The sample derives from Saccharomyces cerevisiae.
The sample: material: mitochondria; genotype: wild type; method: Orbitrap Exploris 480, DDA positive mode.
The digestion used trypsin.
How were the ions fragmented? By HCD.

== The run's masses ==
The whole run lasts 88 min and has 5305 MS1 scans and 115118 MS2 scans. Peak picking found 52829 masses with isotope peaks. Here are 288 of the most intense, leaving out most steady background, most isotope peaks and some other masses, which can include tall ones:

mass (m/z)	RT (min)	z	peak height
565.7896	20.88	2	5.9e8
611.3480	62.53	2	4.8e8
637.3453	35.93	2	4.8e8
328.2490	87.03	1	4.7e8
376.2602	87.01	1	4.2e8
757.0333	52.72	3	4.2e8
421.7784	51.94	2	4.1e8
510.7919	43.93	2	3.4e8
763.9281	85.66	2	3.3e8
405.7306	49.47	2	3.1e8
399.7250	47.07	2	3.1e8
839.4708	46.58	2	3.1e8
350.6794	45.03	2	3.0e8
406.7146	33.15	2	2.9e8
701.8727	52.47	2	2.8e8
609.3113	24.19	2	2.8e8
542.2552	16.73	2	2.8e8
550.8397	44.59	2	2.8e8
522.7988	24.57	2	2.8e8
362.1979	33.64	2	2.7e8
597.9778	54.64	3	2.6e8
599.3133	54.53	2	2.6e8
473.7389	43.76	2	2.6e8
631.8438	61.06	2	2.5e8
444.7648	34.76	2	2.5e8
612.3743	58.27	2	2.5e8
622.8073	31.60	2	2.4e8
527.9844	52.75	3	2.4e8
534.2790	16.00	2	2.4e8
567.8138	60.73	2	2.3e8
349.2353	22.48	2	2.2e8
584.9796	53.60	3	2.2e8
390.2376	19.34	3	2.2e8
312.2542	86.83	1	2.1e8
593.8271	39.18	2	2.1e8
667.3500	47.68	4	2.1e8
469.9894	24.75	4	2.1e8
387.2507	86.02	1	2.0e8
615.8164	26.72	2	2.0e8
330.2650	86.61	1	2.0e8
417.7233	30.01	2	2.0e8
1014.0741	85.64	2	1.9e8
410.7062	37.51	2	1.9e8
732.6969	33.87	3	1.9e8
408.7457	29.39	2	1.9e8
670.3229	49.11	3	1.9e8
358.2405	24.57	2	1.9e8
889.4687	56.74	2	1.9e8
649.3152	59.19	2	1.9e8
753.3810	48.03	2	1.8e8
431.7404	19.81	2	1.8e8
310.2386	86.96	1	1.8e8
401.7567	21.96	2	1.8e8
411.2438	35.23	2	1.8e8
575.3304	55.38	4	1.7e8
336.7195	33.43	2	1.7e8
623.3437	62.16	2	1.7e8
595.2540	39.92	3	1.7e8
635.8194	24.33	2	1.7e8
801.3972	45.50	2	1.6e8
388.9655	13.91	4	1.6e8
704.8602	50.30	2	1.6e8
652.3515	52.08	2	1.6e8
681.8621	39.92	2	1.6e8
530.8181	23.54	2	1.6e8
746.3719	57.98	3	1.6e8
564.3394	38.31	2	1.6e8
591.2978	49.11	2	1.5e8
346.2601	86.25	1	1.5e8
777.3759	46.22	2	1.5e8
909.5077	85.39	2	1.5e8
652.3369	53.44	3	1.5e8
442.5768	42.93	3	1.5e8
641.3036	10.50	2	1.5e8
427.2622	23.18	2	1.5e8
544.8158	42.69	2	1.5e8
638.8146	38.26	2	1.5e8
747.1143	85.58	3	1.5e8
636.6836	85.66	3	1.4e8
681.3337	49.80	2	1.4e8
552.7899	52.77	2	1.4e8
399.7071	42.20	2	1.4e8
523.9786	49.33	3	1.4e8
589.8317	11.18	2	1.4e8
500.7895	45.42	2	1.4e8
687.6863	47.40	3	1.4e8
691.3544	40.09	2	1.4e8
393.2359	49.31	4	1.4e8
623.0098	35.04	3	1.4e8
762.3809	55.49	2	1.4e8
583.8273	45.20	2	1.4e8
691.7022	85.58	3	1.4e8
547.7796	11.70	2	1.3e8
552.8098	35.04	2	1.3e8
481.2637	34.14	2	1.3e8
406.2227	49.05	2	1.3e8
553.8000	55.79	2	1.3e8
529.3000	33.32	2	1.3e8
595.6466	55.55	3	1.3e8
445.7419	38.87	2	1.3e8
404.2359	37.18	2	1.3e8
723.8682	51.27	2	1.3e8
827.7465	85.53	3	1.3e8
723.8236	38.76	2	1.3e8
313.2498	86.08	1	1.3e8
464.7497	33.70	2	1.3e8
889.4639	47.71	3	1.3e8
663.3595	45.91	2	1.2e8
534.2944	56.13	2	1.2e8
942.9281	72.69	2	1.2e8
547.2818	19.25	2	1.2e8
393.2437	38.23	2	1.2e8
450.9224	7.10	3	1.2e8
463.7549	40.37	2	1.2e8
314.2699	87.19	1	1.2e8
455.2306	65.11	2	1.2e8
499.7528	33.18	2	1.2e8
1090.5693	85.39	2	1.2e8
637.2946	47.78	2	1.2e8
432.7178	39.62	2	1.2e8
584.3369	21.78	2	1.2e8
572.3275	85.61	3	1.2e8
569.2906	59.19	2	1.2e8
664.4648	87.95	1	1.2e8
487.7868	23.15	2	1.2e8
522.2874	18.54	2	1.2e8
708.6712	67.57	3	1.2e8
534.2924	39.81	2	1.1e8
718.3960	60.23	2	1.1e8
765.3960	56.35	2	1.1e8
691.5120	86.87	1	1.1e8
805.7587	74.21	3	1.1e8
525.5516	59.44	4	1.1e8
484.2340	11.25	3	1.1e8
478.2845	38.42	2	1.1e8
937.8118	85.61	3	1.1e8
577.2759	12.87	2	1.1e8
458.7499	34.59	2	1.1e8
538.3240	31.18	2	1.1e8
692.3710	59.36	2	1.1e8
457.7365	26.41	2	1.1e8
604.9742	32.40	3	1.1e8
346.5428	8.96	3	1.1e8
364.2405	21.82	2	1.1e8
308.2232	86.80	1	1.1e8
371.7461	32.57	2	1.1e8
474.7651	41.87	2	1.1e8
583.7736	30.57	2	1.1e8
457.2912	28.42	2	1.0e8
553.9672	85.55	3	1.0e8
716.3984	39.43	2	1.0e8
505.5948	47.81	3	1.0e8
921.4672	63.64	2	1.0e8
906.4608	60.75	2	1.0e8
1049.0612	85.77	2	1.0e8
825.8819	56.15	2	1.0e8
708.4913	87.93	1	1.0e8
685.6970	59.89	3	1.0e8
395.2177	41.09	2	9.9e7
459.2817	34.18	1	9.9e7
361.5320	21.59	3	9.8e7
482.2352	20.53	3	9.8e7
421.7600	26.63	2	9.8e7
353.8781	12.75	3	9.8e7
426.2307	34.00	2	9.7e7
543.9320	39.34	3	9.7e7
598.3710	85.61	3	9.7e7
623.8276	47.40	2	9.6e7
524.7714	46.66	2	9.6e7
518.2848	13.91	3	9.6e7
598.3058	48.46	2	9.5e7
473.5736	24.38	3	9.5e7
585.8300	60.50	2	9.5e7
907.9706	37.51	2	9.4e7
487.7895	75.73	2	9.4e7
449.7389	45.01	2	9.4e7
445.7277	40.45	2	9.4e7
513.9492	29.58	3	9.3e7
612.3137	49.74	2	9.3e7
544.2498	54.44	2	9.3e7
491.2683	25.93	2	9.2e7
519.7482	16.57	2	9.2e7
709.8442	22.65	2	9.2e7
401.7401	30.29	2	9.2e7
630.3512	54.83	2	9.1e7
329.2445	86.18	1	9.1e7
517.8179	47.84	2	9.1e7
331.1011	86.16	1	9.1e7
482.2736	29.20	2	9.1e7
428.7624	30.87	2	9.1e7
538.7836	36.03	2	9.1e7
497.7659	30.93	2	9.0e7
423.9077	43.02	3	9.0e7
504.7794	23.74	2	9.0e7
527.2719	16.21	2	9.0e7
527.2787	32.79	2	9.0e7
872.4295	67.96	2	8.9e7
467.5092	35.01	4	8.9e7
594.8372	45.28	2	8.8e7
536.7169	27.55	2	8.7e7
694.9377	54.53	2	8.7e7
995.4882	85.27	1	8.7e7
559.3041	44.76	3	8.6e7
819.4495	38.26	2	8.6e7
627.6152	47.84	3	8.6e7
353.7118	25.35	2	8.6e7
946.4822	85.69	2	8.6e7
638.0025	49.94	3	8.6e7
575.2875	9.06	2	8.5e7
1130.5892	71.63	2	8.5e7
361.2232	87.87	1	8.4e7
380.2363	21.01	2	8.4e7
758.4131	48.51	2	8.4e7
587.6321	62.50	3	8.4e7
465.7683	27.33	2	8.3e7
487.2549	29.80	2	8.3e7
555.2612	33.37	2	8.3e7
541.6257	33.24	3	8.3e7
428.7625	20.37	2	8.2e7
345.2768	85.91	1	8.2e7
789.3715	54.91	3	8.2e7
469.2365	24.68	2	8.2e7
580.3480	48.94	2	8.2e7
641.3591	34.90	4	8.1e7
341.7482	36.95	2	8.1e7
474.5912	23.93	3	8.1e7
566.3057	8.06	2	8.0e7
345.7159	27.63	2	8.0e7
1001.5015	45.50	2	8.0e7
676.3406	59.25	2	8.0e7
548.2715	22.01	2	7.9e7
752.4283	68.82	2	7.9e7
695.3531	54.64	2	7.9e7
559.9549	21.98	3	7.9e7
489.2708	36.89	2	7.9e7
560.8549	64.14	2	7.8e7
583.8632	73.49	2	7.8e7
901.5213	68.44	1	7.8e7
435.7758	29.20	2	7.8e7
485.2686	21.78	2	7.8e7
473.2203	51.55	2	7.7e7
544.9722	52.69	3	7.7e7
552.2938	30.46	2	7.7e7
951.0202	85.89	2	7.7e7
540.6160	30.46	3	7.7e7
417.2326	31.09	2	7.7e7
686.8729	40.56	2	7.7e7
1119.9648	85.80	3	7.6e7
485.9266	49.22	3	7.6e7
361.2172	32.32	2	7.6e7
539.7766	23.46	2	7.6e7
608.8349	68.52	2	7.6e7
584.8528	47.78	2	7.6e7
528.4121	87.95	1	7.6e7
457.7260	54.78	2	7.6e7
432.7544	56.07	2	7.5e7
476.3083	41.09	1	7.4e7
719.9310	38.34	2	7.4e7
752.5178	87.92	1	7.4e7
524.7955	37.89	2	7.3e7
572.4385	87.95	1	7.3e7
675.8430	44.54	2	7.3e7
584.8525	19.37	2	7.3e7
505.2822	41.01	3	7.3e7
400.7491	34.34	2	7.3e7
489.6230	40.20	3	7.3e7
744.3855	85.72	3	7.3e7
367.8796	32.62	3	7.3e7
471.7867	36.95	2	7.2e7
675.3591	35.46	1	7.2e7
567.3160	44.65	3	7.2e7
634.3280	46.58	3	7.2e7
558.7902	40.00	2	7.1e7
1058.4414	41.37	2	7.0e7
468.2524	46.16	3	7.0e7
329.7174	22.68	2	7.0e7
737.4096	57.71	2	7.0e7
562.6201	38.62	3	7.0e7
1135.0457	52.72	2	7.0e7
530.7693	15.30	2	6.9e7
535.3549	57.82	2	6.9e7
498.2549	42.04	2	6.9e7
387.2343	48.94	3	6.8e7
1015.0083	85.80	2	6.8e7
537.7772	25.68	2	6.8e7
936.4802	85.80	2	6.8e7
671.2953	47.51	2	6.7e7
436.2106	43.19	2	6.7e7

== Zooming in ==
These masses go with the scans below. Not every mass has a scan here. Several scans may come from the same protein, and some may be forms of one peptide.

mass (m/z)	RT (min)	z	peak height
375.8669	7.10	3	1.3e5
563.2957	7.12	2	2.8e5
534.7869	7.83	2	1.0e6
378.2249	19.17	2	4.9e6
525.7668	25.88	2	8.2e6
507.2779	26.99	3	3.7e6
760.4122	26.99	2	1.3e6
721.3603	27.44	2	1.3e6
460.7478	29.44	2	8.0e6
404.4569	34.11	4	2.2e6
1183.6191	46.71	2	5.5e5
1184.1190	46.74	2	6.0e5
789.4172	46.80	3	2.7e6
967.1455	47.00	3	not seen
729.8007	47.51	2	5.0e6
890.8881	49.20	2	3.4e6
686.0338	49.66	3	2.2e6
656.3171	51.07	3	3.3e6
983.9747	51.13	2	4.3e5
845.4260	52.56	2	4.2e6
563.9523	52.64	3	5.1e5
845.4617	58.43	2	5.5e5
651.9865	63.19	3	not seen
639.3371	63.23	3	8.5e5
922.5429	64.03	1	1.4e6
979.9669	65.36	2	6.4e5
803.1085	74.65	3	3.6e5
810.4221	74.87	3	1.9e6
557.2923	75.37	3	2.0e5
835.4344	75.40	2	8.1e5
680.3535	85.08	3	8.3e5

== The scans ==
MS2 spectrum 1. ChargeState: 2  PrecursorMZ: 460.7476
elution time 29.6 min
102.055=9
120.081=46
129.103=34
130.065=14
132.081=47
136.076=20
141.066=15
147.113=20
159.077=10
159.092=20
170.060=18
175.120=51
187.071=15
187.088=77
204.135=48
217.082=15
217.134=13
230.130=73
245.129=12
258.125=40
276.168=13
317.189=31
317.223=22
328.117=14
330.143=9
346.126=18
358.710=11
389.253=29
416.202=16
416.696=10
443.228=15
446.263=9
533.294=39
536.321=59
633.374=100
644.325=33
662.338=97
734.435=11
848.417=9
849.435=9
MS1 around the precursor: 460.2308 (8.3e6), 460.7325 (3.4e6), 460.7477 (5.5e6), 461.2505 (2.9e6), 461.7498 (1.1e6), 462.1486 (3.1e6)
Best match: ADTPFITR (99%)
Protein: Small ribosomal subunit protein uS15m (MRPS28, P21771)
Peak annotations:
102.055=9 unassigned
120.081=46 F immonium
129.103=34 unassigned
130.065=14 unassigned
132.081=47 unassigned
136.076=20 unassigned
141.066=15 unassigned
147.113=20 unassigned
159.077=10 a2
159.092=20 unassigned
170.060=18 unassigned
175.120=51 y1
187.071=15 b2
187.088=77 unassigned
204.135=48 unassigned
217.082=15 unassigned
217.134=13 unassigned
230.130=73 unassigned
245.129=12 unassigned
258.125=40 unassigned
276.168=13 y2
317.189=31 y5(2+)
317.223=22 unassigned
328.117=14 unassigned
330.143=9 unassigned
346.126=18 unassigned
358.710=11 y6-H2O(2+)
389.253=29 y3
416.202=16 unassigned
416.696=10 unassigned
443.228=15 unassigned
446.263=9 unassigned
533.294=39 unassigned
536.321=59 y4
633.374=100 y5
644.325=33 unassigned
662.338=97 unassigned
734.435=11 unassigned
848.417=9 unassigned
849.435=9 unassigned
Likely interfering peptide: AWESELGK, 2+, precursor 460.23. Ions: y1 at 147.113; y2 at 204.135; b2 at 258.125; y4 at 446.263; y5 at 533.294; y6 at 662.338; y7 at 848.417

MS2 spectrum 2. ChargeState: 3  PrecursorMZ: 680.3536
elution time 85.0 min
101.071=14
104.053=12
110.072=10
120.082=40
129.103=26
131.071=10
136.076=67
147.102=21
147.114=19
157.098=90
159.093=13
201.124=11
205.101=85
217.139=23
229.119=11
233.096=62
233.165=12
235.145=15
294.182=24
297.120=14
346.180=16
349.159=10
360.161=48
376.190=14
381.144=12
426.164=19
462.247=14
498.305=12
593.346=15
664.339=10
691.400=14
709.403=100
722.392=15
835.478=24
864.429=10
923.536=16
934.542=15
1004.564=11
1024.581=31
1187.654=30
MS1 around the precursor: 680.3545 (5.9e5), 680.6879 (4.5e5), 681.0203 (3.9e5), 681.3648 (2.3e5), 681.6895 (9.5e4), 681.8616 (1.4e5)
Best match: TMLMDLFYTTIPNHLTK (99%)
Protein: Protein AFG1 (AFG1, P32317)
Peak annotations:
101.071=14 unassigned
104.053=12 M immonium
110.072=10 H immonium
120.082=40 F immonium
129.103=26 y1-H2O
131.071=10 unassigned
136.076=67 Y immonium
147.102=21 unassigned
147.114=19 y1
157.098=90 unassigned
159.093=13 unassigned
201.124=11 int(DL-CO)
205.101=85 a2
217.139=23 unassigned
229.119=11 int(DL)
233.096=62 b2
233.165=12 unassigned
235.145=15 unassigned
294.182=24 unassigned
297.120=14 unassigned
346.180=16 b3
349.159=10 unassigned
360.161=48 int(LMD)
376.190=14 int(DLF)
381.144=12 unassigned
426.164=19 unassigned
462.247=14 int(IPNH)
498.305=12 y4
593.346=15 unassigned
664.339=10 unassigned
691.400=14 y6-H2O
709.403=100 y6
722.392=15 unassigned
835.478=24 unassigned
864.429=10 unassigned
923.536=16 y8
934.542=15 unassigned
1004.564=11 unassigned
1024.581=31 y9
1187.654=30 y10

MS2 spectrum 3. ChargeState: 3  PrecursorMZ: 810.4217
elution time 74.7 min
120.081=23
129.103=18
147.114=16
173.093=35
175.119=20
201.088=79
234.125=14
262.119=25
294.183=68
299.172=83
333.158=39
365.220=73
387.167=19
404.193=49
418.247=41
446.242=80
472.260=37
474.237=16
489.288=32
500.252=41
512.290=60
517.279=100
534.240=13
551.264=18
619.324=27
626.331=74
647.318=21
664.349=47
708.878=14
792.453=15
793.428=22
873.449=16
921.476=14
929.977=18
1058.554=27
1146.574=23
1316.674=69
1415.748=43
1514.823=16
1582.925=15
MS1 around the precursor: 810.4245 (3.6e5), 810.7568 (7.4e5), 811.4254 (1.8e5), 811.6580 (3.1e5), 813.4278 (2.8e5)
Best match: AELSGLNTEVVGIEDIEKLEDR (90%)
Protein: Small ribosomal subunit protein uS15m (MRPS28, P21771)
Peak annotations:
120.081=23 unassigned
129.103=18 unassigned
147.114=16 unassigned
173.093=35 a2
175.119=20 y1
201.088=79 b2
234.125=14 unassigned
262.119=25 unassigned
294.183=68 unassigned
299.172=83 unassigned
333.158=39 unassigned
365.220=73 unassigned
387.167=19 unassigned
404.193=49 unassigned
418.247=41 unassigned
446.242=80 unassigned
472.260=37 unassigned
474.237=16 unassigned
489.288=32 unassigned
500.252=41 unassigned
512.290=60 unassigned
517.279=100 unassigned
534.240=13 unassigned
551.264=18 unassigned
619.324=27 unassigned
626.331=74 unassigned
647.318=21 unassigned
664.349=47 unassigned
708.878=14 unassigned
792.453=15 unassigned
793.428=22 unassigned
873.449=16 unassigned
921.476=14 y16-NH3(2+)
929.977=18 y16(2+)
1058.554=27 y19(2+)
1146.574=23 y9
1316.674=69 y11
1415.748=43 y12
1514.823=16 y13
1582.925=15 unassigned

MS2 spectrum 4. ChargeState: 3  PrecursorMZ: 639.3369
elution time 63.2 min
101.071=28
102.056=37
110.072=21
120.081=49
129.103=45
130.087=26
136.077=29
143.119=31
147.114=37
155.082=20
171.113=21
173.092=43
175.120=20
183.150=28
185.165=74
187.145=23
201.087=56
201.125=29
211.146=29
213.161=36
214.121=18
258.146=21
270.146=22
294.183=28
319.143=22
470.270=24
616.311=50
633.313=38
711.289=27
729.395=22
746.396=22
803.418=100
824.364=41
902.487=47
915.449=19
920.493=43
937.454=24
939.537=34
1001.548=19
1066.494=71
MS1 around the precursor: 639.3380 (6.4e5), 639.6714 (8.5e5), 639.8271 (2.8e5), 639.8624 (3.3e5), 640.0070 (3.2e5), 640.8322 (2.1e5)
Relative to scan 3, this peptide measures about 513.25 Da lighter. Shared peaks include scan 3's b2. Moved by the same mass: scan 3's y9 to 633.313 (y5 here), y11 to 803.418 (y7 here), y12 to 902.487 (y8 here), y13 to 1001.548 (y9 here).
Best match: AELSGLNTEVVGIEDIEK (90%)
Protein: Small ribosomal subunit protein uS15m (MRPS28, P21771)
Peak annotations:
101.071=28 unassigned
102.056=37 E immonium
110.072=21 unassigned
120.081=49 unassigned
129.103=45 y1-H2O
130.087=26 y1-NH3
136.077=29 unassigned
143.119=31 unassigned
147.114=37 y1
155.082=20 unassigned
171.113=21 unassigned
173.092=43 a2
175.120=20 unassigned
183.150=28 unassigned
185.165=74 unassigned
187.145=23 unassigned
201.087=56 b2
201.125=29 unassigned
211.146=29 unassigned
213.161=36 unassigned
214.121=18 unassigned
258.146=21 y2-H2O
270.146=22 unassigned
294.183=28 unassigned
319.143=22 unassigned
470.270=24 unassigned
616.311=50 unassigned
633.313=38 y5
711.289=27 unassigned
729.395=22 unassigned
746.396=22 y6
803.418=100 y7
824.364=41 unassigned
902.487=47 y8
915.449=19 b9
920.493=43 unassigned
937.454=24 unassigned
939.537=34 unassigned
1001.548=19 y9
1066.494=71 unassigned

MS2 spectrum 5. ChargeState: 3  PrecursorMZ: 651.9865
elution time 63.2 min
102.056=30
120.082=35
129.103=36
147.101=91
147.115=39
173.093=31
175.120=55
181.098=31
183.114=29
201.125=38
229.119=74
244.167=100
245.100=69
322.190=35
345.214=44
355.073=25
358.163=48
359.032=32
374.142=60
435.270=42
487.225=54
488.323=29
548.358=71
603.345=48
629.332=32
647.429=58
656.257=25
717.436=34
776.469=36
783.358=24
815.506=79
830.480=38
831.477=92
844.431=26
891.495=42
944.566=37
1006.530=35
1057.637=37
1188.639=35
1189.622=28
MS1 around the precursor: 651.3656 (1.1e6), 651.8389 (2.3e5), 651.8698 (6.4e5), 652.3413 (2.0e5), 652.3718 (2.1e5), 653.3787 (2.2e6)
Best match: AELSGLNTEVVGIEDIEK plus a potassium ion in place of a proton (+37.956 Da), site not determined (25%); alternatively ATGQMTERETMETEVIK (5%)
The evidence is split between these peptides.
Protein: Small ribosomal subunit protein uS15m (MRPS28, P21771), if the peptide is right
Peak annotations, assuming the first:
102.056=30 E immonium
120.082=35 unassigned
129.103=36 y1-H2O
147.101=91 unassigned
147.115=39 y1
173.093=31 a2
175.120=55 unassigned
181.098=31 unassigned
183.114=29 unassigned
201.125=38 unassigned
229.119=74 unassigned
244.167=100 unassigned
245.100=69 unassigned
322.190=35 unassigned
345.214=44 unassigned
355.073=25 unassigned
358.163=48 unassigned
359.032=32 unassigned
374.142=60 unassigned
435.270=42 unassigned
487.225=54 unassigned
488.323=29 unassigned
548.358=71 unassigned
603.345=48 unassigned
629.332=32 unassigned
647.429=58 unassigned
656.257=25 unassigned
717.436=34 unassigned
776.469=36 unassigned
783.358=24 unassigned
815.506=79 unassigned
830.480=38 unassigned
831.477=92 unassigned
844.431=26 unassigned
891.495=42 unassigned
944.566=37 unassigned
1006.530=35 unassigned
1057.637=37 unassigned
1188.639=35 unassigned
1189.622=28 unassigned

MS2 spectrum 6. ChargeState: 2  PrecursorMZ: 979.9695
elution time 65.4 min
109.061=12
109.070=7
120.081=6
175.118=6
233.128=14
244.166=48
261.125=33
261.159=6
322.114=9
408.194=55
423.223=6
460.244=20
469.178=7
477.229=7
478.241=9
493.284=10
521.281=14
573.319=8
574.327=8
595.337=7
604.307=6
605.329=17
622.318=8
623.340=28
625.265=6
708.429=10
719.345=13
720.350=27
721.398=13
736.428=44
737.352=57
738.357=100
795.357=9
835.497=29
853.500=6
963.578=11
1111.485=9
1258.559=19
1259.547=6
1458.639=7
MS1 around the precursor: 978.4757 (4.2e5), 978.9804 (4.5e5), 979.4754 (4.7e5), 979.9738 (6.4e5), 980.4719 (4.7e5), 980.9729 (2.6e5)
Best match: unidentified

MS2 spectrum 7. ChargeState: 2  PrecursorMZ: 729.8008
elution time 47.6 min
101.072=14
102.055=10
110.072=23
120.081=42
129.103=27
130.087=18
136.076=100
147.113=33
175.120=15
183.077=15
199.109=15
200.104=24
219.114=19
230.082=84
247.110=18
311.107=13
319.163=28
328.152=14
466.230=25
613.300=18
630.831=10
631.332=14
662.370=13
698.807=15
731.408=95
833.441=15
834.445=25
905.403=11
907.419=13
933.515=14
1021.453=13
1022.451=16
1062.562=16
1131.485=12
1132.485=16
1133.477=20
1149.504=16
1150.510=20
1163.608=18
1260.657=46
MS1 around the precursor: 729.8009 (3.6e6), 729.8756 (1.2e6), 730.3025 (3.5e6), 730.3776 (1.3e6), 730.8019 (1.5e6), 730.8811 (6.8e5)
Best match: YM[Oxidation]QDYEFFGDK (99%)
Protein: Small ribosomal subunit protein uS15m (MRPS28, P21771)
Peak annotations:
101.072=14 Q immonium
102.055=10 E immonium
110.072=23 unassigned
120.081=42 F immonium
129.103=27 y1-H2O
130.087=18 y1-NH3
136.076=100 Y immonium
147.113=33 y1
175.120=15 unassigned
183.077=15 unassigned
199.109=15 unassigned
200.104=24 unassigned
219.114=19 unassigned
230.082=84 unassigned
247.110=18 b2-CH4SO
311.107=13 b2
319.163=28 y3
328.152=14 unassigned
466.230=25 y4
613.300=18 y5
630.831=10 unassigned
631.332=14 unassigned
662.370=13 unassigned
698.807=15 unassigned
731.408=95 unassigned
833.441=15 unassigned
834.445=25 unassigned
905.403=11 y7
907.419=13 unassigned
933.515=14 unassigned
1021.453=13 unassigned
1022.451=16 unassigned
1062.562=16 unassigned
1131.485=12 unassigned
1132.485=16 unassigned
1133.477=20 unassigned
1149.504=16 unassigned
1150.510=20 unassigned
1163.608=18 unassigned
1260.657=46 unassigned

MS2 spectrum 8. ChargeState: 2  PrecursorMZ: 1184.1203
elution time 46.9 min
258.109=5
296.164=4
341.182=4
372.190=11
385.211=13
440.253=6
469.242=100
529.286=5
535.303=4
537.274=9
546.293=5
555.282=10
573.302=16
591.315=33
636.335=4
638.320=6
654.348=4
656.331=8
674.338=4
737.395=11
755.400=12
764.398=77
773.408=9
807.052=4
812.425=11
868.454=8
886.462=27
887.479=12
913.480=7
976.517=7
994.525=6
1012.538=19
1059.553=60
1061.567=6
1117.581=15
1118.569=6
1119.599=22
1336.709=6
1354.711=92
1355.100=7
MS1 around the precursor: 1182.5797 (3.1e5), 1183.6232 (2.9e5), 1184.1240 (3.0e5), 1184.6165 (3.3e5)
Best match: VTPSLSSTPAAPPTPPTPPTPPQQ with an M+1 precursor (90%)
Protein: Protein ECM19 (ECM19, Q06011)
Peak annotations:
258.109=5 y2-NH3
296.164=4 int(PPT)
341.182=4 int(TPAA)
372.190=11 y3
385.211=13 b4
440.253=6 unassigned
469.242=100 y4
529.286=5 unassigned
535.303=4 unassigned
537.274=9 unassigned
546.293=5 unassigned
555.282=10 unassigned
573.302=16 unassigned
591.315=33 int(PPTPPT)
636.335=4 unassigned
638.320=6 unassigned
654.348=4 b7-H2O
656.331=8 unassigned
674.338=4 unassigned
737.395=11 unassigned
755.400=12 b8-H2O
764.398=77 y7
773.408=9 b8
807.052=4 unassigned
812.425=11 unassigned
868.454=8 unassigned
886.462=27 unassigned
887.479=12 unassigned
913.480=7 unassigned
976.517=7 unassigned
994.525=6 b11-H2O
1012.538=19 b11
1059.553=60 y10
1061.567=6 unassigned
1117.581=15 unassigned
1118.569=6 unassigned
1119.599=22 unassigned
1336.709=6 y13-H2O
1354.711=92 y13
1355.100=7 unassigned

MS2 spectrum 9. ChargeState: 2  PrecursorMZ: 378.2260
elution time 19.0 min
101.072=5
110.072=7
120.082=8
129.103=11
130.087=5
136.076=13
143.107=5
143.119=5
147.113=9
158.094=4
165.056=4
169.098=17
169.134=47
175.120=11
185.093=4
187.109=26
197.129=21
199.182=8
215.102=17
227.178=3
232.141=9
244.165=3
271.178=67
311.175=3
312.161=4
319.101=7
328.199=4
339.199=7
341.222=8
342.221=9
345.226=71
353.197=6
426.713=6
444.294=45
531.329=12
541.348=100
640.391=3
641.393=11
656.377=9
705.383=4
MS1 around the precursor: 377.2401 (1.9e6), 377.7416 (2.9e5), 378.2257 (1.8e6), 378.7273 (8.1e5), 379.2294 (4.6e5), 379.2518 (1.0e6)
Best match: VDPVLGR (99%)
Protein: Small ribosomal subunit protein uS15m (MRPS28, P21771)
Peak annotations:
101.072=5 unassigned
110.072=7 unassigned
120.082=8 unassigned
129.103=11 unassigned
130.087=5 unassigned
136.076=13 unassigned
143.107=5 unassigned
143.119=5 unassigned
147.113=9 unassigned
158.094=4 y1-NH3
165.056=4 unassigned
169.098=17 unassigned
169.134=47 int(PV-CO)
175.120=11 y1
185.093=4 unassigned
187.109=26 a2
197.129=21 int(PV)
199.182=8 unassigned
215.102=17 b2
227.178=3 unassigned
232.141=9 y2
244.165=3 unassigned
271.178=67 y5(2+)
311.175=3 unassigned
312.161=4 unassigned
319.101=7 unassigned
328.199=4 y3-NH3
339.199=7 unassigned
341.222=8 unassigned
342.221=9 unassigned
345.226=71 y3
353.197=6 unassigned
426.713=6 unassigned
444.294=45 y4
531.329=12 unassigned
541.348=100 y5
640.391=3 unassigned
641.393=11 unassigned
656.377=9 y6
705.383=4 unassigned

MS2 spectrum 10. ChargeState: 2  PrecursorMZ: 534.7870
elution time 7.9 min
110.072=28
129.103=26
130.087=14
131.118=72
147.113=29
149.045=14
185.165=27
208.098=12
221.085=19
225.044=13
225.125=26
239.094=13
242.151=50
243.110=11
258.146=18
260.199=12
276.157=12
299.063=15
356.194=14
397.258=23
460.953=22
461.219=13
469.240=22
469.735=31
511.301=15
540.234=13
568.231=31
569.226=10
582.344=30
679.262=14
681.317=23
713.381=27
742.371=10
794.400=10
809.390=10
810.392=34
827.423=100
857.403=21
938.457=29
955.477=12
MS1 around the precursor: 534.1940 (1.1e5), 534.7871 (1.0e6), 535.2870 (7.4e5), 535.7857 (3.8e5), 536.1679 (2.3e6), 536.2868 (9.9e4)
Best match: IQNMANHIK (99%)
Protein: Small ribosomal subunit protein uS15m (MRPS28, P21771)
Peak annotations:
110.072=28 H immonium
129.103=26 y1-H2O
130.087=14 y1-NH3
131.118=72 unassigned
147.113=29 y1
149.045=14 unassigned
185.165=27 unassigned
208.098=12 unassigned
221.085=19 unassigned
225.044=13 unassigned
225.125=26 b2-NH3
239.094=13 unassigned
242.151=50 b2
243.110=11 int(QN)
258.146=18 unassigned
260.199=12 y2
276.157=12 unassigned
299.063=15 unassigned
356.194=14 b3
397.258=23 y3
460.953=22 unassigned
461.219=13 unassigned
469.240=22 unassigned
469.735=31 y8-NH3(2+)
511.301=15 y4
540.234=13 unassigned
568.231=31 unassigned
569.226=10 unassigned
582.344=30 y5
679.262=14 unassigned
681.317=23 unassigned
713.381=27 y6
742.371=10 unassigned
794.400=10 unassigned
809.390=10 unassigned
810.392=34 y7-NH3
827.423=100 y7
857.403=21 unassigned
938.457=29 y8-NH3
955.477=12 y8

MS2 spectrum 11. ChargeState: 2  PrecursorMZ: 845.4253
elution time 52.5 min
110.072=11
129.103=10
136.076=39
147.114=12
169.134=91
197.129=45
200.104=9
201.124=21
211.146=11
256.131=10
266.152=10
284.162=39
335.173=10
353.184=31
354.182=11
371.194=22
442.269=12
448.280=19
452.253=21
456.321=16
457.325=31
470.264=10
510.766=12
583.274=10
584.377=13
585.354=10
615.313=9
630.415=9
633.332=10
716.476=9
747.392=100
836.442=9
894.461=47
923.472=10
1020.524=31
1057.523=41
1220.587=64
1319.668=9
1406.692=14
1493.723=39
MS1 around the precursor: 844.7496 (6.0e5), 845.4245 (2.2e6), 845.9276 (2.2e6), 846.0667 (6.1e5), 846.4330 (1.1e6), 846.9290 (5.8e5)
Best match: PVSSVYYFPSDTSIK (99%)
Protein: Protein AFG1 (AFG1, P32317)
Peak annotations:
110.072=11 unassigned
129.103=10 y1-H2O
136.076=39 Y immonium
147.114=12 y1
169.134=91 a2
197.129=45 b2
200.104=9 unassigned
201.124=21 int(SI)
211.146=11 unassigned
256.131=10 unassigned
266.152=10 b3-H2O
284.162=39 b3
335.173=10 unassigned
353.184=31 b4-H2O
354.182=11 unassigned
371.194=22 b4
442.269=12 a5
448.280=19 y4
452.253=21 b5-H2O
456.321=16 unassigned
457.325=31 unassigned
470.264=10 b5
510.766=12 unassigned
583.274=10 unassigned
584.377=13 unassigned
585.354=10 unassigned
615.313=9 b6-H2O
630.415=9 unassigned
633.332=10 b6
716.476=9 unassigned
747.392=100 y7
836.442=9 unassigned
894.461=47 y8
923.472=10 unassigned
1020.524=31 unassigned
1057.523=41 y9
1220.587=64 y10
1319.668=9 y11
1406.692=14 y12
1493.723=39 y13

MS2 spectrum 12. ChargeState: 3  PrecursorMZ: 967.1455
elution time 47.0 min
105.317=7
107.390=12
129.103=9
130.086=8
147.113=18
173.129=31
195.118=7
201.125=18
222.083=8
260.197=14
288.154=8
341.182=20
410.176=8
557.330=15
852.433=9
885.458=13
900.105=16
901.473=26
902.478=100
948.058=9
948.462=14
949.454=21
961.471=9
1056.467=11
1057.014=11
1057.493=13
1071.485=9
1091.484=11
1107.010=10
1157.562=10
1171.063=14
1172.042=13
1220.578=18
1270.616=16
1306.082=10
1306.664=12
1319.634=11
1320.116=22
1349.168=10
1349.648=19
Best match: VTEAHDNM[Oxidation]SKDITLVFQTSNYLDLK with an M+1 precursor (55%)
Protein: Membrane-anchored lipid-binding protein SIP3 (SIP3, P38717), if the peptide is right
Peak annotations:
105.317=7 unassigned
107.390=12 unassigned
129.103=9 y1-H2O
130.086=8 y1-NH3
147.113=18 y1
173.129=31 a2
195.118=7 unassigned
201.125=18 b2
222.083=8 unassigned
260.197=14 y2
288.154=8 unassigned
341.182=20 unassigned
410.176=8 unassigned
557.330=15 unassigned
852.433=9 y7
885.458=13 y15(2+)
900.105=16 y23(3+)
901.473=26 unassigned
902.478=100 unassigned
948.058=9 unassigned
948.462=14 unassigned
949.454=21 unassigned
961.471=9 unassigned
1056.467=11 unassigned
1057.014=11 unassigned
1057.493=13 unassigned
1071.485=9 unassigned
1091.484=11 unassigned
1107.010=10 unassigned
1157.562=10 unassigned
1171.063=14 unassigned
1172.042=13 unassigned
1220.578=18 unassigned
1270.616=16 unassigned
1306.082=10 unassigned
1306.664=12 unassigned
1319.634=11 unassigned
1320.116=22 b23(2+)
1349.168=10 unassigned
1349.648=19 y23(2+)

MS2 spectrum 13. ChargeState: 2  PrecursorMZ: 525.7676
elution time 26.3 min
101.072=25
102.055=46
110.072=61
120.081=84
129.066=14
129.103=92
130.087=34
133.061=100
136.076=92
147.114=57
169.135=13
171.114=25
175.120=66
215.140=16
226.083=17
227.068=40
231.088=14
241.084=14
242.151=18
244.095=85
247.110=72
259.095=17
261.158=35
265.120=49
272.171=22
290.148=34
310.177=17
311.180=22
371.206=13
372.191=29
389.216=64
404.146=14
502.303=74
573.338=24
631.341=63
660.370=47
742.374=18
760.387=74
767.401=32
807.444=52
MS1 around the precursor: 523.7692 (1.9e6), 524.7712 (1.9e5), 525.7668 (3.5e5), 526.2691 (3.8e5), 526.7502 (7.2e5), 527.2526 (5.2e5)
Best match: DQFSALQNK (99%)
Protein: Uncharacterized mitochondrial outer membrane protein YPR098C (YPR098C, Q06089)
Peak annotations:
101.072=25 Q immonium
102.055=46 unassigned
110.072=61 unassigned
120.081=84 F immonium
129.066=14 unassigned
129.103=92 y1-H2O
130.087=34 y1-NH3
133.061=100 unassigned
136.076=92 unassigned
147.114=57 y1
169.135=13 unassigned
171.114=25 unassigned
175.120=66 unassigned
215.140=16 unassigned
226.083=17 b2-H2O
227.068=40 b2-NH3
231.088=14 unassigned
241.084=14 unassigned
242.151=18 unassigned
244.095=85 b2
247.110=72 unassigned
259.095=17 unassigned
261.158=35 y2
265.120=49 unassigned
272.171=22 unassigned
290.148=34 unassigned
310.177=17 unassigned
311.180=22 unassigned
371.206=13 y3-H2O
372.191=29 y3-NH3
389.216=64 y3
404.146=14 unassigned
502.303=74 y4
573.338=24 y5
631.341=63 unassigned
660.370=47 y6
742.374=18 unassigned
760.387=74 unassigned
767.401=32 unassigned
807.444=52 y7

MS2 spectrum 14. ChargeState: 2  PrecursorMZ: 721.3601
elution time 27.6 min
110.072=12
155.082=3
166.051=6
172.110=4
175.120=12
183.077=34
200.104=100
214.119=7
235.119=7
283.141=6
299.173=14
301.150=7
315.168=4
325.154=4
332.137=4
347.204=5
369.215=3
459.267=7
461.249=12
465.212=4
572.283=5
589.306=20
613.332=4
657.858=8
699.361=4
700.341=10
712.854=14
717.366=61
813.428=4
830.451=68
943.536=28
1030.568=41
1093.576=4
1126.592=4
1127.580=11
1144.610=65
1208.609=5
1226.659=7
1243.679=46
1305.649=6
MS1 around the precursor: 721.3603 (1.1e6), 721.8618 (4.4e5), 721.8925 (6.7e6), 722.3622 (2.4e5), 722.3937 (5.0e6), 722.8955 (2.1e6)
Best match: unidentified

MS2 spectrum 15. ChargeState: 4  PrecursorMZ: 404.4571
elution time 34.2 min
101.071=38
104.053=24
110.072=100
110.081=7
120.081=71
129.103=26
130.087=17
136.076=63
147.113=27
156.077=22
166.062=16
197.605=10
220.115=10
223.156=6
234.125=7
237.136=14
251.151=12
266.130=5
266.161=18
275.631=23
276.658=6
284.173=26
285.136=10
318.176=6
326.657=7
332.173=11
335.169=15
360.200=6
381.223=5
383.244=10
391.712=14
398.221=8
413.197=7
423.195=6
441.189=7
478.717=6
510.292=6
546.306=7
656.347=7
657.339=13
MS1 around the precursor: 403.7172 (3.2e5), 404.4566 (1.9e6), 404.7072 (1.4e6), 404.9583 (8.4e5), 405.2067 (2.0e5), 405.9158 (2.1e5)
Best match: IHFHQFMQYVHK (99%)
Protein: Protein AFG1 (AFG1, P32317)
Peak annotations:
101.071=38 Q immonium
104.053=24 M immonium
110.072=100 H immonium
110.081=7 unassigned
120.081=71 F immonium
129.103=26 y1-H2O
130.087=17 y1-NH3
136.076=63 Y immonium
147.113=27 y1
156.077=22 unassigned
166.062=16 unassigned
197.605=10 unassigned
220.115=10 unassigned
223.156=6 a2
234.125=7 unassigned
237.136=14 int(VH)
251.151=12 b2
266.130=5 unassigned
266.161=18 y2-H2O
275.631=23 unassigned
276.658=6 unassigned
284.173=26 y2
285.136=10 int(HF)
318.176=6 unassigned
326.657=7 unassigned
332.173=11 b5(2+)
335.169=15 unassigned
360.200=6 unassigned
381.223=5 unassigned
383.244=10 y3
391.712=14 unassigned
398.221=8 b3
413.197=7 int(FHQ)
423.195=6 unassigned
441.189=7 unassigned
478.717=6 unassigned
510.292=6 unassigned
546.306=7 y4
656.347=7 unassigned
657.339=13 y5-NH3

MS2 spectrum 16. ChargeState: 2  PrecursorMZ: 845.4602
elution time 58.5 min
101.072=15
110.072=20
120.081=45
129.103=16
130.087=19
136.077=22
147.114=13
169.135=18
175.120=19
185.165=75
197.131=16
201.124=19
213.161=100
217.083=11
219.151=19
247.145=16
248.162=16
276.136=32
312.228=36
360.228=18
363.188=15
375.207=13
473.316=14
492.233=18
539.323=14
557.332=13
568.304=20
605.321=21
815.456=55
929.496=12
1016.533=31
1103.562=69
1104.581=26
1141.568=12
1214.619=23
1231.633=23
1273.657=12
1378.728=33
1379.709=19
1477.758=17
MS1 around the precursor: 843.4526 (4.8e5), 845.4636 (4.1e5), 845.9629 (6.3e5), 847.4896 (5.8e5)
Best match: IVVFQSSNPLLEDTK (99%)
Protein: MIOREX complex component 4 (MRX4, Q12467)
Peak annotations:
101.072=15 Q immonium
110.072=20 unassigned
120.081=45 F immonium
129.103=16 y1-H2O
130.087=19 y1-NH3
136.077=22 unassigned
147.114=13 y1
169.135=18 unassigned
175.120=19 unassigned
185.165=75 a2
197.131=16 unassigned
201.124=19 unassigned
213.161=100 b2
217.083=11 int(DT)
219.151=19 int(VF-CO)
247.145=16 int(VF)
248.162=16 y2
276.136=32 int(FQ)
312.228=36 b3
360.228=18 unassigned
363.188=15 y3
375.207=13 int(VFQ)
473.316=14 unassigned
492.233=18 y4
539.323=14 unassigned
557.332=13 unassigned
568.304=20 int(PLLED)
605.321=21 y5
815.456=55 y7
929.496=12 y8
1016.533=31 y9
1103.562=69 y10
1104.581=26 unassigned
1141.568=12 unassigned
1214.619=23 unassigned
1231.633=23 y11
1273.657=12 unassigned
1378.728=33 unassigned
1379.709=19 unassigned
1477.758=17 y13

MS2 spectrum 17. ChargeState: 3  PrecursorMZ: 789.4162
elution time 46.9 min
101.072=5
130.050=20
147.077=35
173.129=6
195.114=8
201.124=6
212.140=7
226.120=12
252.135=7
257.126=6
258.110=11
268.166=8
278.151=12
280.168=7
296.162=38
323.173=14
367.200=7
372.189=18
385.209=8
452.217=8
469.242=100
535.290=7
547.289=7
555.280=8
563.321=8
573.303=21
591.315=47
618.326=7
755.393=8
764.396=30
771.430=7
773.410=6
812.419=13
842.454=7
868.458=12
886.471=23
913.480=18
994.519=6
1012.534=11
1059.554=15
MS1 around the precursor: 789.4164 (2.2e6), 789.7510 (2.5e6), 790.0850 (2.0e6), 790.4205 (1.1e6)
Best match: VTPSLSSTPAAPPTPPTPPTPPQQ (90%)
Protein: Protein ECM19 (ECM19, Q06011)
Peak annotations:
101.072=5 Q immonium
130.050=20 y1-NH3
147.077=35 y1
173.129=6 a2
195.114=8 int(PP)
201.124=6 b2
212.140=7 unassigned
226.120=12 int(PQ)
252.135=7 unassigned
257.126=6 y2-H2O
258.110=11 y2-NH3
268.166=8 unassigned
278.151=12 int(PPT-H2O)
280.168=7 b3-H2O
296.162=38 int(PPT)
323.173=14 int(PPQ)
367.200=7 b4-H2O
372.189=18 y3
385.209=8 b4
452.217=8 y4-NH3
469.242=100 y4
535.290=7 int(PAAPPT)
547.289=7 unassigned
555.280=8 unassigned
563.321=8 unassigned
573.303=21 unassigned
591.315=47 int(PPTPPT)
618.326=7 int(PPTPPQ)
755.393=8 b8-H2O
764.396=30 y7
771.430=7 unassigned
773.410=6 b8
812.419=13 unassigned
842.454=7 unassigned
868.458=12 unassigned
886.471=23 unassigned
913.480=18 unassigned
994.519=6 b11-H2O
1012.534=11 b11
1059.554=15 y10

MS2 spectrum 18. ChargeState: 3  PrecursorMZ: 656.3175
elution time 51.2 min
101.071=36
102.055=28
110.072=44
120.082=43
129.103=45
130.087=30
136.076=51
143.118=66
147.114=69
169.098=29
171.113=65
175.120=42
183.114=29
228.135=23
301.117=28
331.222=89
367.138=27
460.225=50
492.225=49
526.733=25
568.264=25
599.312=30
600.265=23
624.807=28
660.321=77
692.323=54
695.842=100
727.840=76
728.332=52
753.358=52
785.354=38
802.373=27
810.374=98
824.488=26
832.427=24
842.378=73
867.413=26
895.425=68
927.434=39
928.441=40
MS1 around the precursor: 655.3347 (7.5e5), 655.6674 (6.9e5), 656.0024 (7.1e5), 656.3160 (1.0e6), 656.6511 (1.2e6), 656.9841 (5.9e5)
Best match: LGLNDAAITDEFNM[Oxidation]DRR (99%)
Protein: Small ribosomal subunit protein uS15m (MRPS28, P21771)
Peak annotations:
101.071=36 unassigned
102.055=28 E immonium
110.072=44 unassigned
120.082=43 F immonium
129.103=45 unassigned
130.087=30 unassigned
136.076=51 unassigned
143.118=66 a2
147.114=69 unassigned
169.098=29 unassigned
171.113=65 b2
175.120=42 y1
183.114=29 unassigned
228.135=23 unassigned
301.117=28 int(NDA)
331.222=89 y2
367.138=27 unassigned
460.225=50 y7-CH4SO(2+)
492.225=49 y7(2+)
526.733=25 unassigned
568.264=25 y9-CH4SO(2+)
599.312=30 unassigned
600.265=23 y9(2+)
624.807=28 unassigned
660.321=77 y11-CH4SO(2+)
692.323=54 y11(2+)
695.842=100 y12-CH4SO(2+)
727.840=76 y12(2+)
728.332=52 unassigned
753.358=52 y13-CH4SO(2+)
785.354=38 y13(2+)
802.373=27 unassigned
810.374=98 y14-CH4SO(2+)
824.488=26 unassigned
832.427=24 unassigned
842.378=73 y14(2+)
867.413=26 unassigned
895.425=68 y16-CH4SO(2+)
927.434=39 y16(2+)
928.441=40 unassigned

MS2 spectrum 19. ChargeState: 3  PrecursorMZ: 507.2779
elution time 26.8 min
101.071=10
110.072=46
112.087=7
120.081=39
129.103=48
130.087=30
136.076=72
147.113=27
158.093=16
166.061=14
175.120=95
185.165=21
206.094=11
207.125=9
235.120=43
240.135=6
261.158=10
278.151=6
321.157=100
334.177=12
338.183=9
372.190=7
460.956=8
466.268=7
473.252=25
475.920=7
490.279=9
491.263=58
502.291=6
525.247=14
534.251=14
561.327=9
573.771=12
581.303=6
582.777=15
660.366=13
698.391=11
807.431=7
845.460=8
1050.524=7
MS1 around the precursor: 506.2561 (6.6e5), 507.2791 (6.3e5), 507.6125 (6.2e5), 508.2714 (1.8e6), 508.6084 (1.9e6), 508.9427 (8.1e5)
Relative to scan 13, this peptide measures about 469.29 Da heavier. The peaks in common include that scan's y1, y2, y4, y6 and y7.
Best match: VLEKDQFSALQNK (99%)
Protein: Uncharacterized mitochondrial outer membrane protein YPR098C (YPR098C, Q06089)
Peak annotations:
101.071=10 Q immonium
110.072=46 unassigned
112.087=7 unassigned
120.081=39 F immonium
129.103=48 y1-H2O
130.087=30 y1-NH3
136.076=72 unassigned
147.113=27 y1
158.093=16 unassigned
166.061=14 unassigned
175.120=95 unassigned
185.165=21 a2
206.094=11 unassigned
207.125=9 unassigned
235.120=43 unassigned
240.135=6 unassigned
261.158=10 y2
278.151=6 unassigned
321.157=100 unassigned
334.177=12 unassigned
338.183=9 unassigned
372.190=7 y3-NH3
460.956=8 unassigned
466.268=7 unassigned
473.252=25 unassigned
475.920=7 unassigned
490.279=9 unassigned
491.263=58 unassigned
502.291=6 y4
525.247=14 unassigned
534.251=14 unassigned
561.327=9 unassigned
573.771=12 unassigned
581.303=6 y10-NH3(2+)
582.777=15 unassigned
660.366=13 y6
698.391=11 unassigned
807.431=7 y7
845.460=8 unassigned
1050.524=7 y9

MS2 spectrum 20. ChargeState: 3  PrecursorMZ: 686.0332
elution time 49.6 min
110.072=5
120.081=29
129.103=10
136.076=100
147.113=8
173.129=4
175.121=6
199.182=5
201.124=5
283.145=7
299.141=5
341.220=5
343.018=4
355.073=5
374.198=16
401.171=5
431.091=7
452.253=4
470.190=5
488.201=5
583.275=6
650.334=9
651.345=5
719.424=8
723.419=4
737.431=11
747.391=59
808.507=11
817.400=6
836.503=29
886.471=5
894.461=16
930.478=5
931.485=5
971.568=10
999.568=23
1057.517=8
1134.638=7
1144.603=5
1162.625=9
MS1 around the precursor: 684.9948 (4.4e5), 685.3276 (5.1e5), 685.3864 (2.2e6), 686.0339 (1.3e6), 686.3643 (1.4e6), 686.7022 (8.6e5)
Relative to scan 11, this peptide measures about 366.24 Da heavier. Recurring here: that scan's y1, y7, y8 and y9. Shifted by that mass: that scan's b4 to 737.431 (b7 here), b5 to 836.503 (b8 here), b6 to 999.568 (b9 here).
Best match: IPRPVSSVYYFPSDTSIK (90%)
Protein: Protein AFG1 (AFG1, P32317)
Peak annotations:
110.072=5 unassigned
120.081=29 F immonium
129.103=10 y1-H2O
136.076=100 Y immonium
147.113=8 y1
173.129=4 int(SI-CO)
175.121=6 b3-H2O(2+)
199.182=5 unassigned
201.124=5 int(SI)
283.145=7 unassigned
299.141=5 unassigned
341.220=5 unassigned
343.018=4 unassigned
355.073=5 unassigned
374.198=16 y7(2+)
401.171=5 unassigned
431.091=7 unassigned
452.253=4 unassigned
470.190=5 unassigned
488.201=5 int(PSDTS)
583.275=6 unassigned
650.334=9 y6
651.345=5 unassigned
719.424=8 b7-H2O
723.419=4 unassigned
737.431=11 b7
747.391=59 y7
808.507=11 a8
817.400=6 unassigned
836.503=29 b8
886.471=5 unassigned
894.461=16 y8
930.478=5 unassigned
931.485=5 unassigned
971.568=10 a9
999.568=23 b9
1057.517=8 y9
1134.638=7 a10
1144.603=5 b10-H2O
1162.625=9 b10

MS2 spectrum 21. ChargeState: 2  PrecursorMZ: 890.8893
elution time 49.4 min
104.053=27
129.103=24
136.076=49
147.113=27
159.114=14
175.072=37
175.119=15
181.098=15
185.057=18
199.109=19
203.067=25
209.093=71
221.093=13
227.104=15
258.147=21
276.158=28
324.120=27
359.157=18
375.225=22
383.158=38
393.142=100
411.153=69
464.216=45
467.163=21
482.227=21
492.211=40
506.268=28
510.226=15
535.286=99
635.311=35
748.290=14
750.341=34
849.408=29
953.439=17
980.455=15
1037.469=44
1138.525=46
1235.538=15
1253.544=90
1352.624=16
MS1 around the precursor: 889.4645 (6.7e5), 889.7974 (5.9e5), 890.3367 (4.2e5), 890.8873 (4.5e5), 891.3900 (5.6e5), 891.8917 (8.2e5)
Best match: EPDSVDTGMVDEMVEK (99%)
Protein: Protein AFG1 (AFG1, P32317)
Peak annotations:
104.053=27 M immonium
129.103=24 y1-H2O
136.076=49 unassigned
147.113=27 y1
159.114=14 unassigned
175.072=37 int(DS-CO)
175.119=15 unassigned
181.098=15 unassigned
185.057=18 int(DS-H2O)
199.109=19 a2
203.067=25 int(DS)
209.093=71 b2-H2O
221.093=13 unassigned
227.104=15 b2
258.147=21 y2-H2O
276.158=28 y2
324.120=27 b3-H2O
359.157=18 unassigned
375.225=22 y3
383.158=38 unassigned
393.142=100 unassigned
411.153=69 b4-H2O
464.216=45 unassigned
467.163=21 unassigned
482.227=21 unassigned
492.211=40 unassigned
506.268=28 y4
510.226=15 b5-H2O
535.286=99 unassigned
635.311=35 y5
748.290=14 unassigned
750.341=34 y6
849.408=29 y7
953.439=17 unassigned
980.455=15 y8
1037.469=44 y9
1138.525=46 y10
1235.538=15 y11-H2O
1253.544=90 y11
1352.624=16 y12

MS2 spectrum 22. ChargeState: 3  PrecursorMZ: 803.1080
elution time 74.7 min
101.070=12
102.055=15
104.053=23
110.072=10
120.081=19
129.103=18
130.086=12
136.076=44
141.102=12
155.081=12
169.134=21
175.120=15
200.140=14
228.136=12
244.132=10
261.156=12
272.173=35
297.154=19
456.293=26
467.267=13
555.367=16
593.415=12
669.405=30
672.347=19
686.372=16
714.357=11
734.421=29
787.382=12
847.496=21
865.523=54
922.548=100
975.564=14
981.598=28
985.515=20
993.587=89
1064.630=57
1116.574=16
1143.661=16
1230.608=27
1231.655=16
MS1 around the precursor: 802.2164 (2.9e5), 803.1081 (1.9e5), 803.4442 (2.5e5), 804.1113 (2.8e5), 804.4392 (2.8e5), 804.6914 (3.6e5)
Best match: LTDKDILEGMNLAAGPVNVAIPR (99%)
Protein: MIOREX complex component 4 (MRX4, Q12467)
Peak annotations:
101.070=12 unassigned
102.055=15 E immonium
104.053=23 M immonium
110.072=10 unassigned
120.081=19 unassigned
129.103=18 unassigned
130.086=12 unassigned
136.076=44 unassigned
141.102=12 unassigned
155.081=12 int(GP)
169.134=21 unassigned
175.120=15 y1
200.140=14 int(NL-CO)
228.136=12 int(NL)
244.132=10 int(DK)
261.156=12 unassigned
272.173=35 y2
297.154=19 int(AAGP)
456.293=26 y4
467.267=13 unassigned
555.367=16 y5
593.415=12 unassigned
669.405=30 y6
672.347=19 b12(2+)
686.372=16 b6
714.357=11 unassigned
734.421=29 unassigned
787.382=12 unassigned
847.496=21 unassigned
865.523=54 y8
922.548=100 y9
975.564=14 unassigned
981.598=28 unassigned
985.515=20 b9
993.587=89 y10
1064.630=57 y11
1116.574=16 b10
1143.661=16 unassigned
1230.608=27 b11
1231.655=16 unassigned

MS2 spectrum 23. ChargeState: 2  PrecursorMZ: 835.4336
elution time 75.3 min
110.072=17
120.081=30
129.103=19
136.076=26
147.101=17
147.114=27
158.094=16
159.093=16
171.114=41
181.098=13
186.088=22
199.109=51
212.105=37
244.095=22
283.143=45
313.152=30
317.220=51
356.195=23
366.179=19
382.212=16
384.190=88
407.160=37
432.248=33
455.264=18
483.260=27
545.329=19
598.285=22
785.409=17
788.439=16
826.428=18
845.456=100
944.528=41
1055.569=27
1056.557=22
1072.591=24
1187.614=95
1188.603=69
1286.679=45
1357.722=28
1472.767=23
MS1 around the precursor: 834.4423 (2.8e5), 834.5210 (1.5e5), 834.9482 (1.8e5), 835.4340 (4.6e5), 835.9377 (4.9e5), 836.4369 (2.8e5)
Best match: TPNAVDQVGGWLN[Deamidated]GLK (99%)
Protein: Protein AFG1 (AFG1, P32317)
Peak annotations:
110.072=17 unassigned
120.081=30 unassigned
129.103=19 y1-H2O
136.076=26 unassigned
147.101=17 unassigned
147.114=27 y1
158.094=16 int(NA-CO)
159.093=16 W immonium
171.114=41 a2
181.098=13 b2-H2O
186.088=22 int(NA)
199.109=51 b2
212.105=37 int(PN)
244.095=22 int(DQ)
283.143=45 int(PNA)
313.152=30 b3
317.220=51 y3
356.195=23 a4
366.179=19 b4-H2O
382.212=16 int(PNAV)
384.190=88 b4
407.160=37 unassigned
432.248=33 y4
455.264=18 a5
483.260=27 b5
545.329=19 y5
598.285=22 b6
785.409=17 unassigned
788.439=16 y7
826.428=18 prec-H2O(2+)
845.456=100 y8
944.528=41 y9
1055.569=27 unassigned
1056.557=22 unassigned
1072.591=24 y10
1187.614=95 y11
1188.603=69 unassigned
1286.679=45 y12
1357.722=28 y13
1472.767=23 unassigned

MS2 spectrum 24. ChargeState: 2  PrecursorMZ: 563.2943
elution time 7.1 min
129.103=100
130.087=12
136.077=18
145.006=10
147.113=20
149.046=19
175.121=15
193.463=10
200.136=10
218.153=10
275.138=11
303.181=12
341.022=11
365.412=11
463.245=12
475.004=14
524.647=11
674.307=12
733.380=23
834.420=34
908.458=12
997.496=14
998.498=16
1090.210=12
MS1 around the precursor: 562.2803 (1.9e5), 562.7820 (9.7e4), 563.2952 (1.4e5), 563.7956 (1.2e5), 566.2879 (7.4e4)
Best match: KYTGSELEAK (95%)
Protein: Uncharacterized mitochondrial outer membrane protein YPR098C (YPR098C, Q06089)
Peak annotations:
129.103=100 y1-H2O
130.087=12 y1-NH3
136.077=18 Y immonium
145.006=10 unassigned
147.113=20 y1
149.046=19 unassigned
175.121=15 unassigned
193.463=10 unassigned
200.136=10 unassigned
218.153=10 y2
275.138=11 b2-NH3
303.181=12 unassigned
341.022=11 unassigned
365.412=11 unassigned
463.245=12 unassigned
475.004=14 unassigned
524.647=11 unassigned
674.307=12 unassigned
733.380=23 y7
834.420=34 y8
908.458=12 b8
997.496=14 y9
998.498=16 y9+i
1090.210=12 unassigned

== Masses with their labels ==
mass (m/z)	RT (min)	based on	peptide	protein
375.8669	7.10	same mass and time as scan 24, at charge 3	KYTGSELEAK	YPR098C
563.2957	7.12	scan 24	KYTGSELEAK	YPR098C
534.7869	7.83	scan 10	IQNMANHIK	MRPS28
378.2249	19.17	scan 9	VDPVLGR	MRPS28
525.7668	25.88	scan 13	DQFSALQNK	YPR098C
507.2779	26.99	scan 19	VLEKDQFSALQNK	YPR098C
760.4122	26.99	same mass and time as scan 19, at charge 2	VLEKDQFSALQNK	YPR098C
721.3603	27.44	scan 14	unlabelled	-
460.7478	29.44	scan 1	ADTPFITR	MRPS28
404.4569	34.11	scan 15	IHFHQFMQYVHK	AFG1
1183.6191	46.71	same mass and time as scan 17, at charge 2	VTPSLSSTPAAPPTPPTPPTPPQQ	ECM19
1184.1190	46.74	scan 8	VTPSLSSTPAAPPTPPTPPTPPQQ with an M+1 precursor	ECM19
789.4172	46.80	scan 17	VTPSLSSTPAAPPTPPTPPTPPQQ	ECM19
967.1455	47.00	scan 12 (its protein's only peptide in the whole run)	VTEAHDNM[Oxidation]SKDITLVFQTSNYLDLK with an M+1 precursor (uncertain)	SIP3, if the peptide is right (rests on one peptide)
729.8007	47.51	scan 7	YM[Oxidation]QDYEFFGDK	MRPS28
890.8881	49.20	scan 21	EPDSVDTGMVDEMVEK	AFG1
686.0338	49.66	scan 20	IPRPVSSVYYFPSDTSIK	AFG1
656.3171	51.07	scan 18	LGLNDAAITDEFNM[Oxidation]DRR	MRPS28
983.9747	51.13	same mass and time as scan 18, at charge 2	LGLNDAAITDEFNM[Oxidation]DRR	MRPS28
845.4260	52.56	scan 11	PVSSVYYFPSDTSIK	AFG1
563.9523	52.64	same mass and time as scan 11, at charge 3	PVSSVYYFPSDTSIK	AFG1
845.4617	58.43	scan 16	IVVFQSSNPLLEDTK	MRX4
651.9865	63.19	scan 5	AELSGLNTEVVGIEDIEK with a potassium ion in place of a proton (+37.956 Da) (unlocalised) (only a guess)	MRPS28, if the peptide is right
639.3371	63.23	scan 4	AELSGLNTEVVGIEDIEK	MRPS28
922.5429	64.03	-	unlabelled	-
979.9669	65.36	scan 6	unlabelled	-
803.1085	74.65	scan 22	LTDKDILEGMNLAAGPVNVAIPR	MRX4
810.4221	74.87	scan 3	AELSGLNTEVVGIEDIEKLEDR	MRPS28
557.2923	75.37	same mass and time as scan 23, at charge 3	TPNAVDQVGGWLN[Deamidated]GLK	AFG1
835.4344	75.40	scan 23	TPNAVDQVGGWLN[Deamidated]GLK	AFG1
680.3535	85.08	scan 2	TMLMDLFYTTIPNHLTK	AFG1

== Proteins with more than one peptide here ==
- Scans 1, 3, 4, 7, 9, 10 and 18: 7 peptides of Small ribosomal subunit protein uS15m (MRPS28, P21771). These scans cover residues 64-78, 113-134, 185-193 and 234-261 of its 286 residues. Scan 5 may belong here too.
- Scans 2, 11, 15, 20, 21 and 23: 6 peptides of Protein AFG1 (AFG1, P32317). These scans cover residues 79-94, 133-149, 152-163, 280-297 and 450-465 of its 509 residues.
- Scans 13, 19 and 24: 3 peptides of Uncharacterized mitochondrial outer membrane protein YPR098C (YPR098C, Q06089). These scans cover residues 34-46 and 109-118 of its 161 residues.
- Scans 16 and 22: 2 peptides of MIOREX complex component 4 (MRX4, Q12467). These scans cover residues 119-141 and 377-391 of its 430 residues.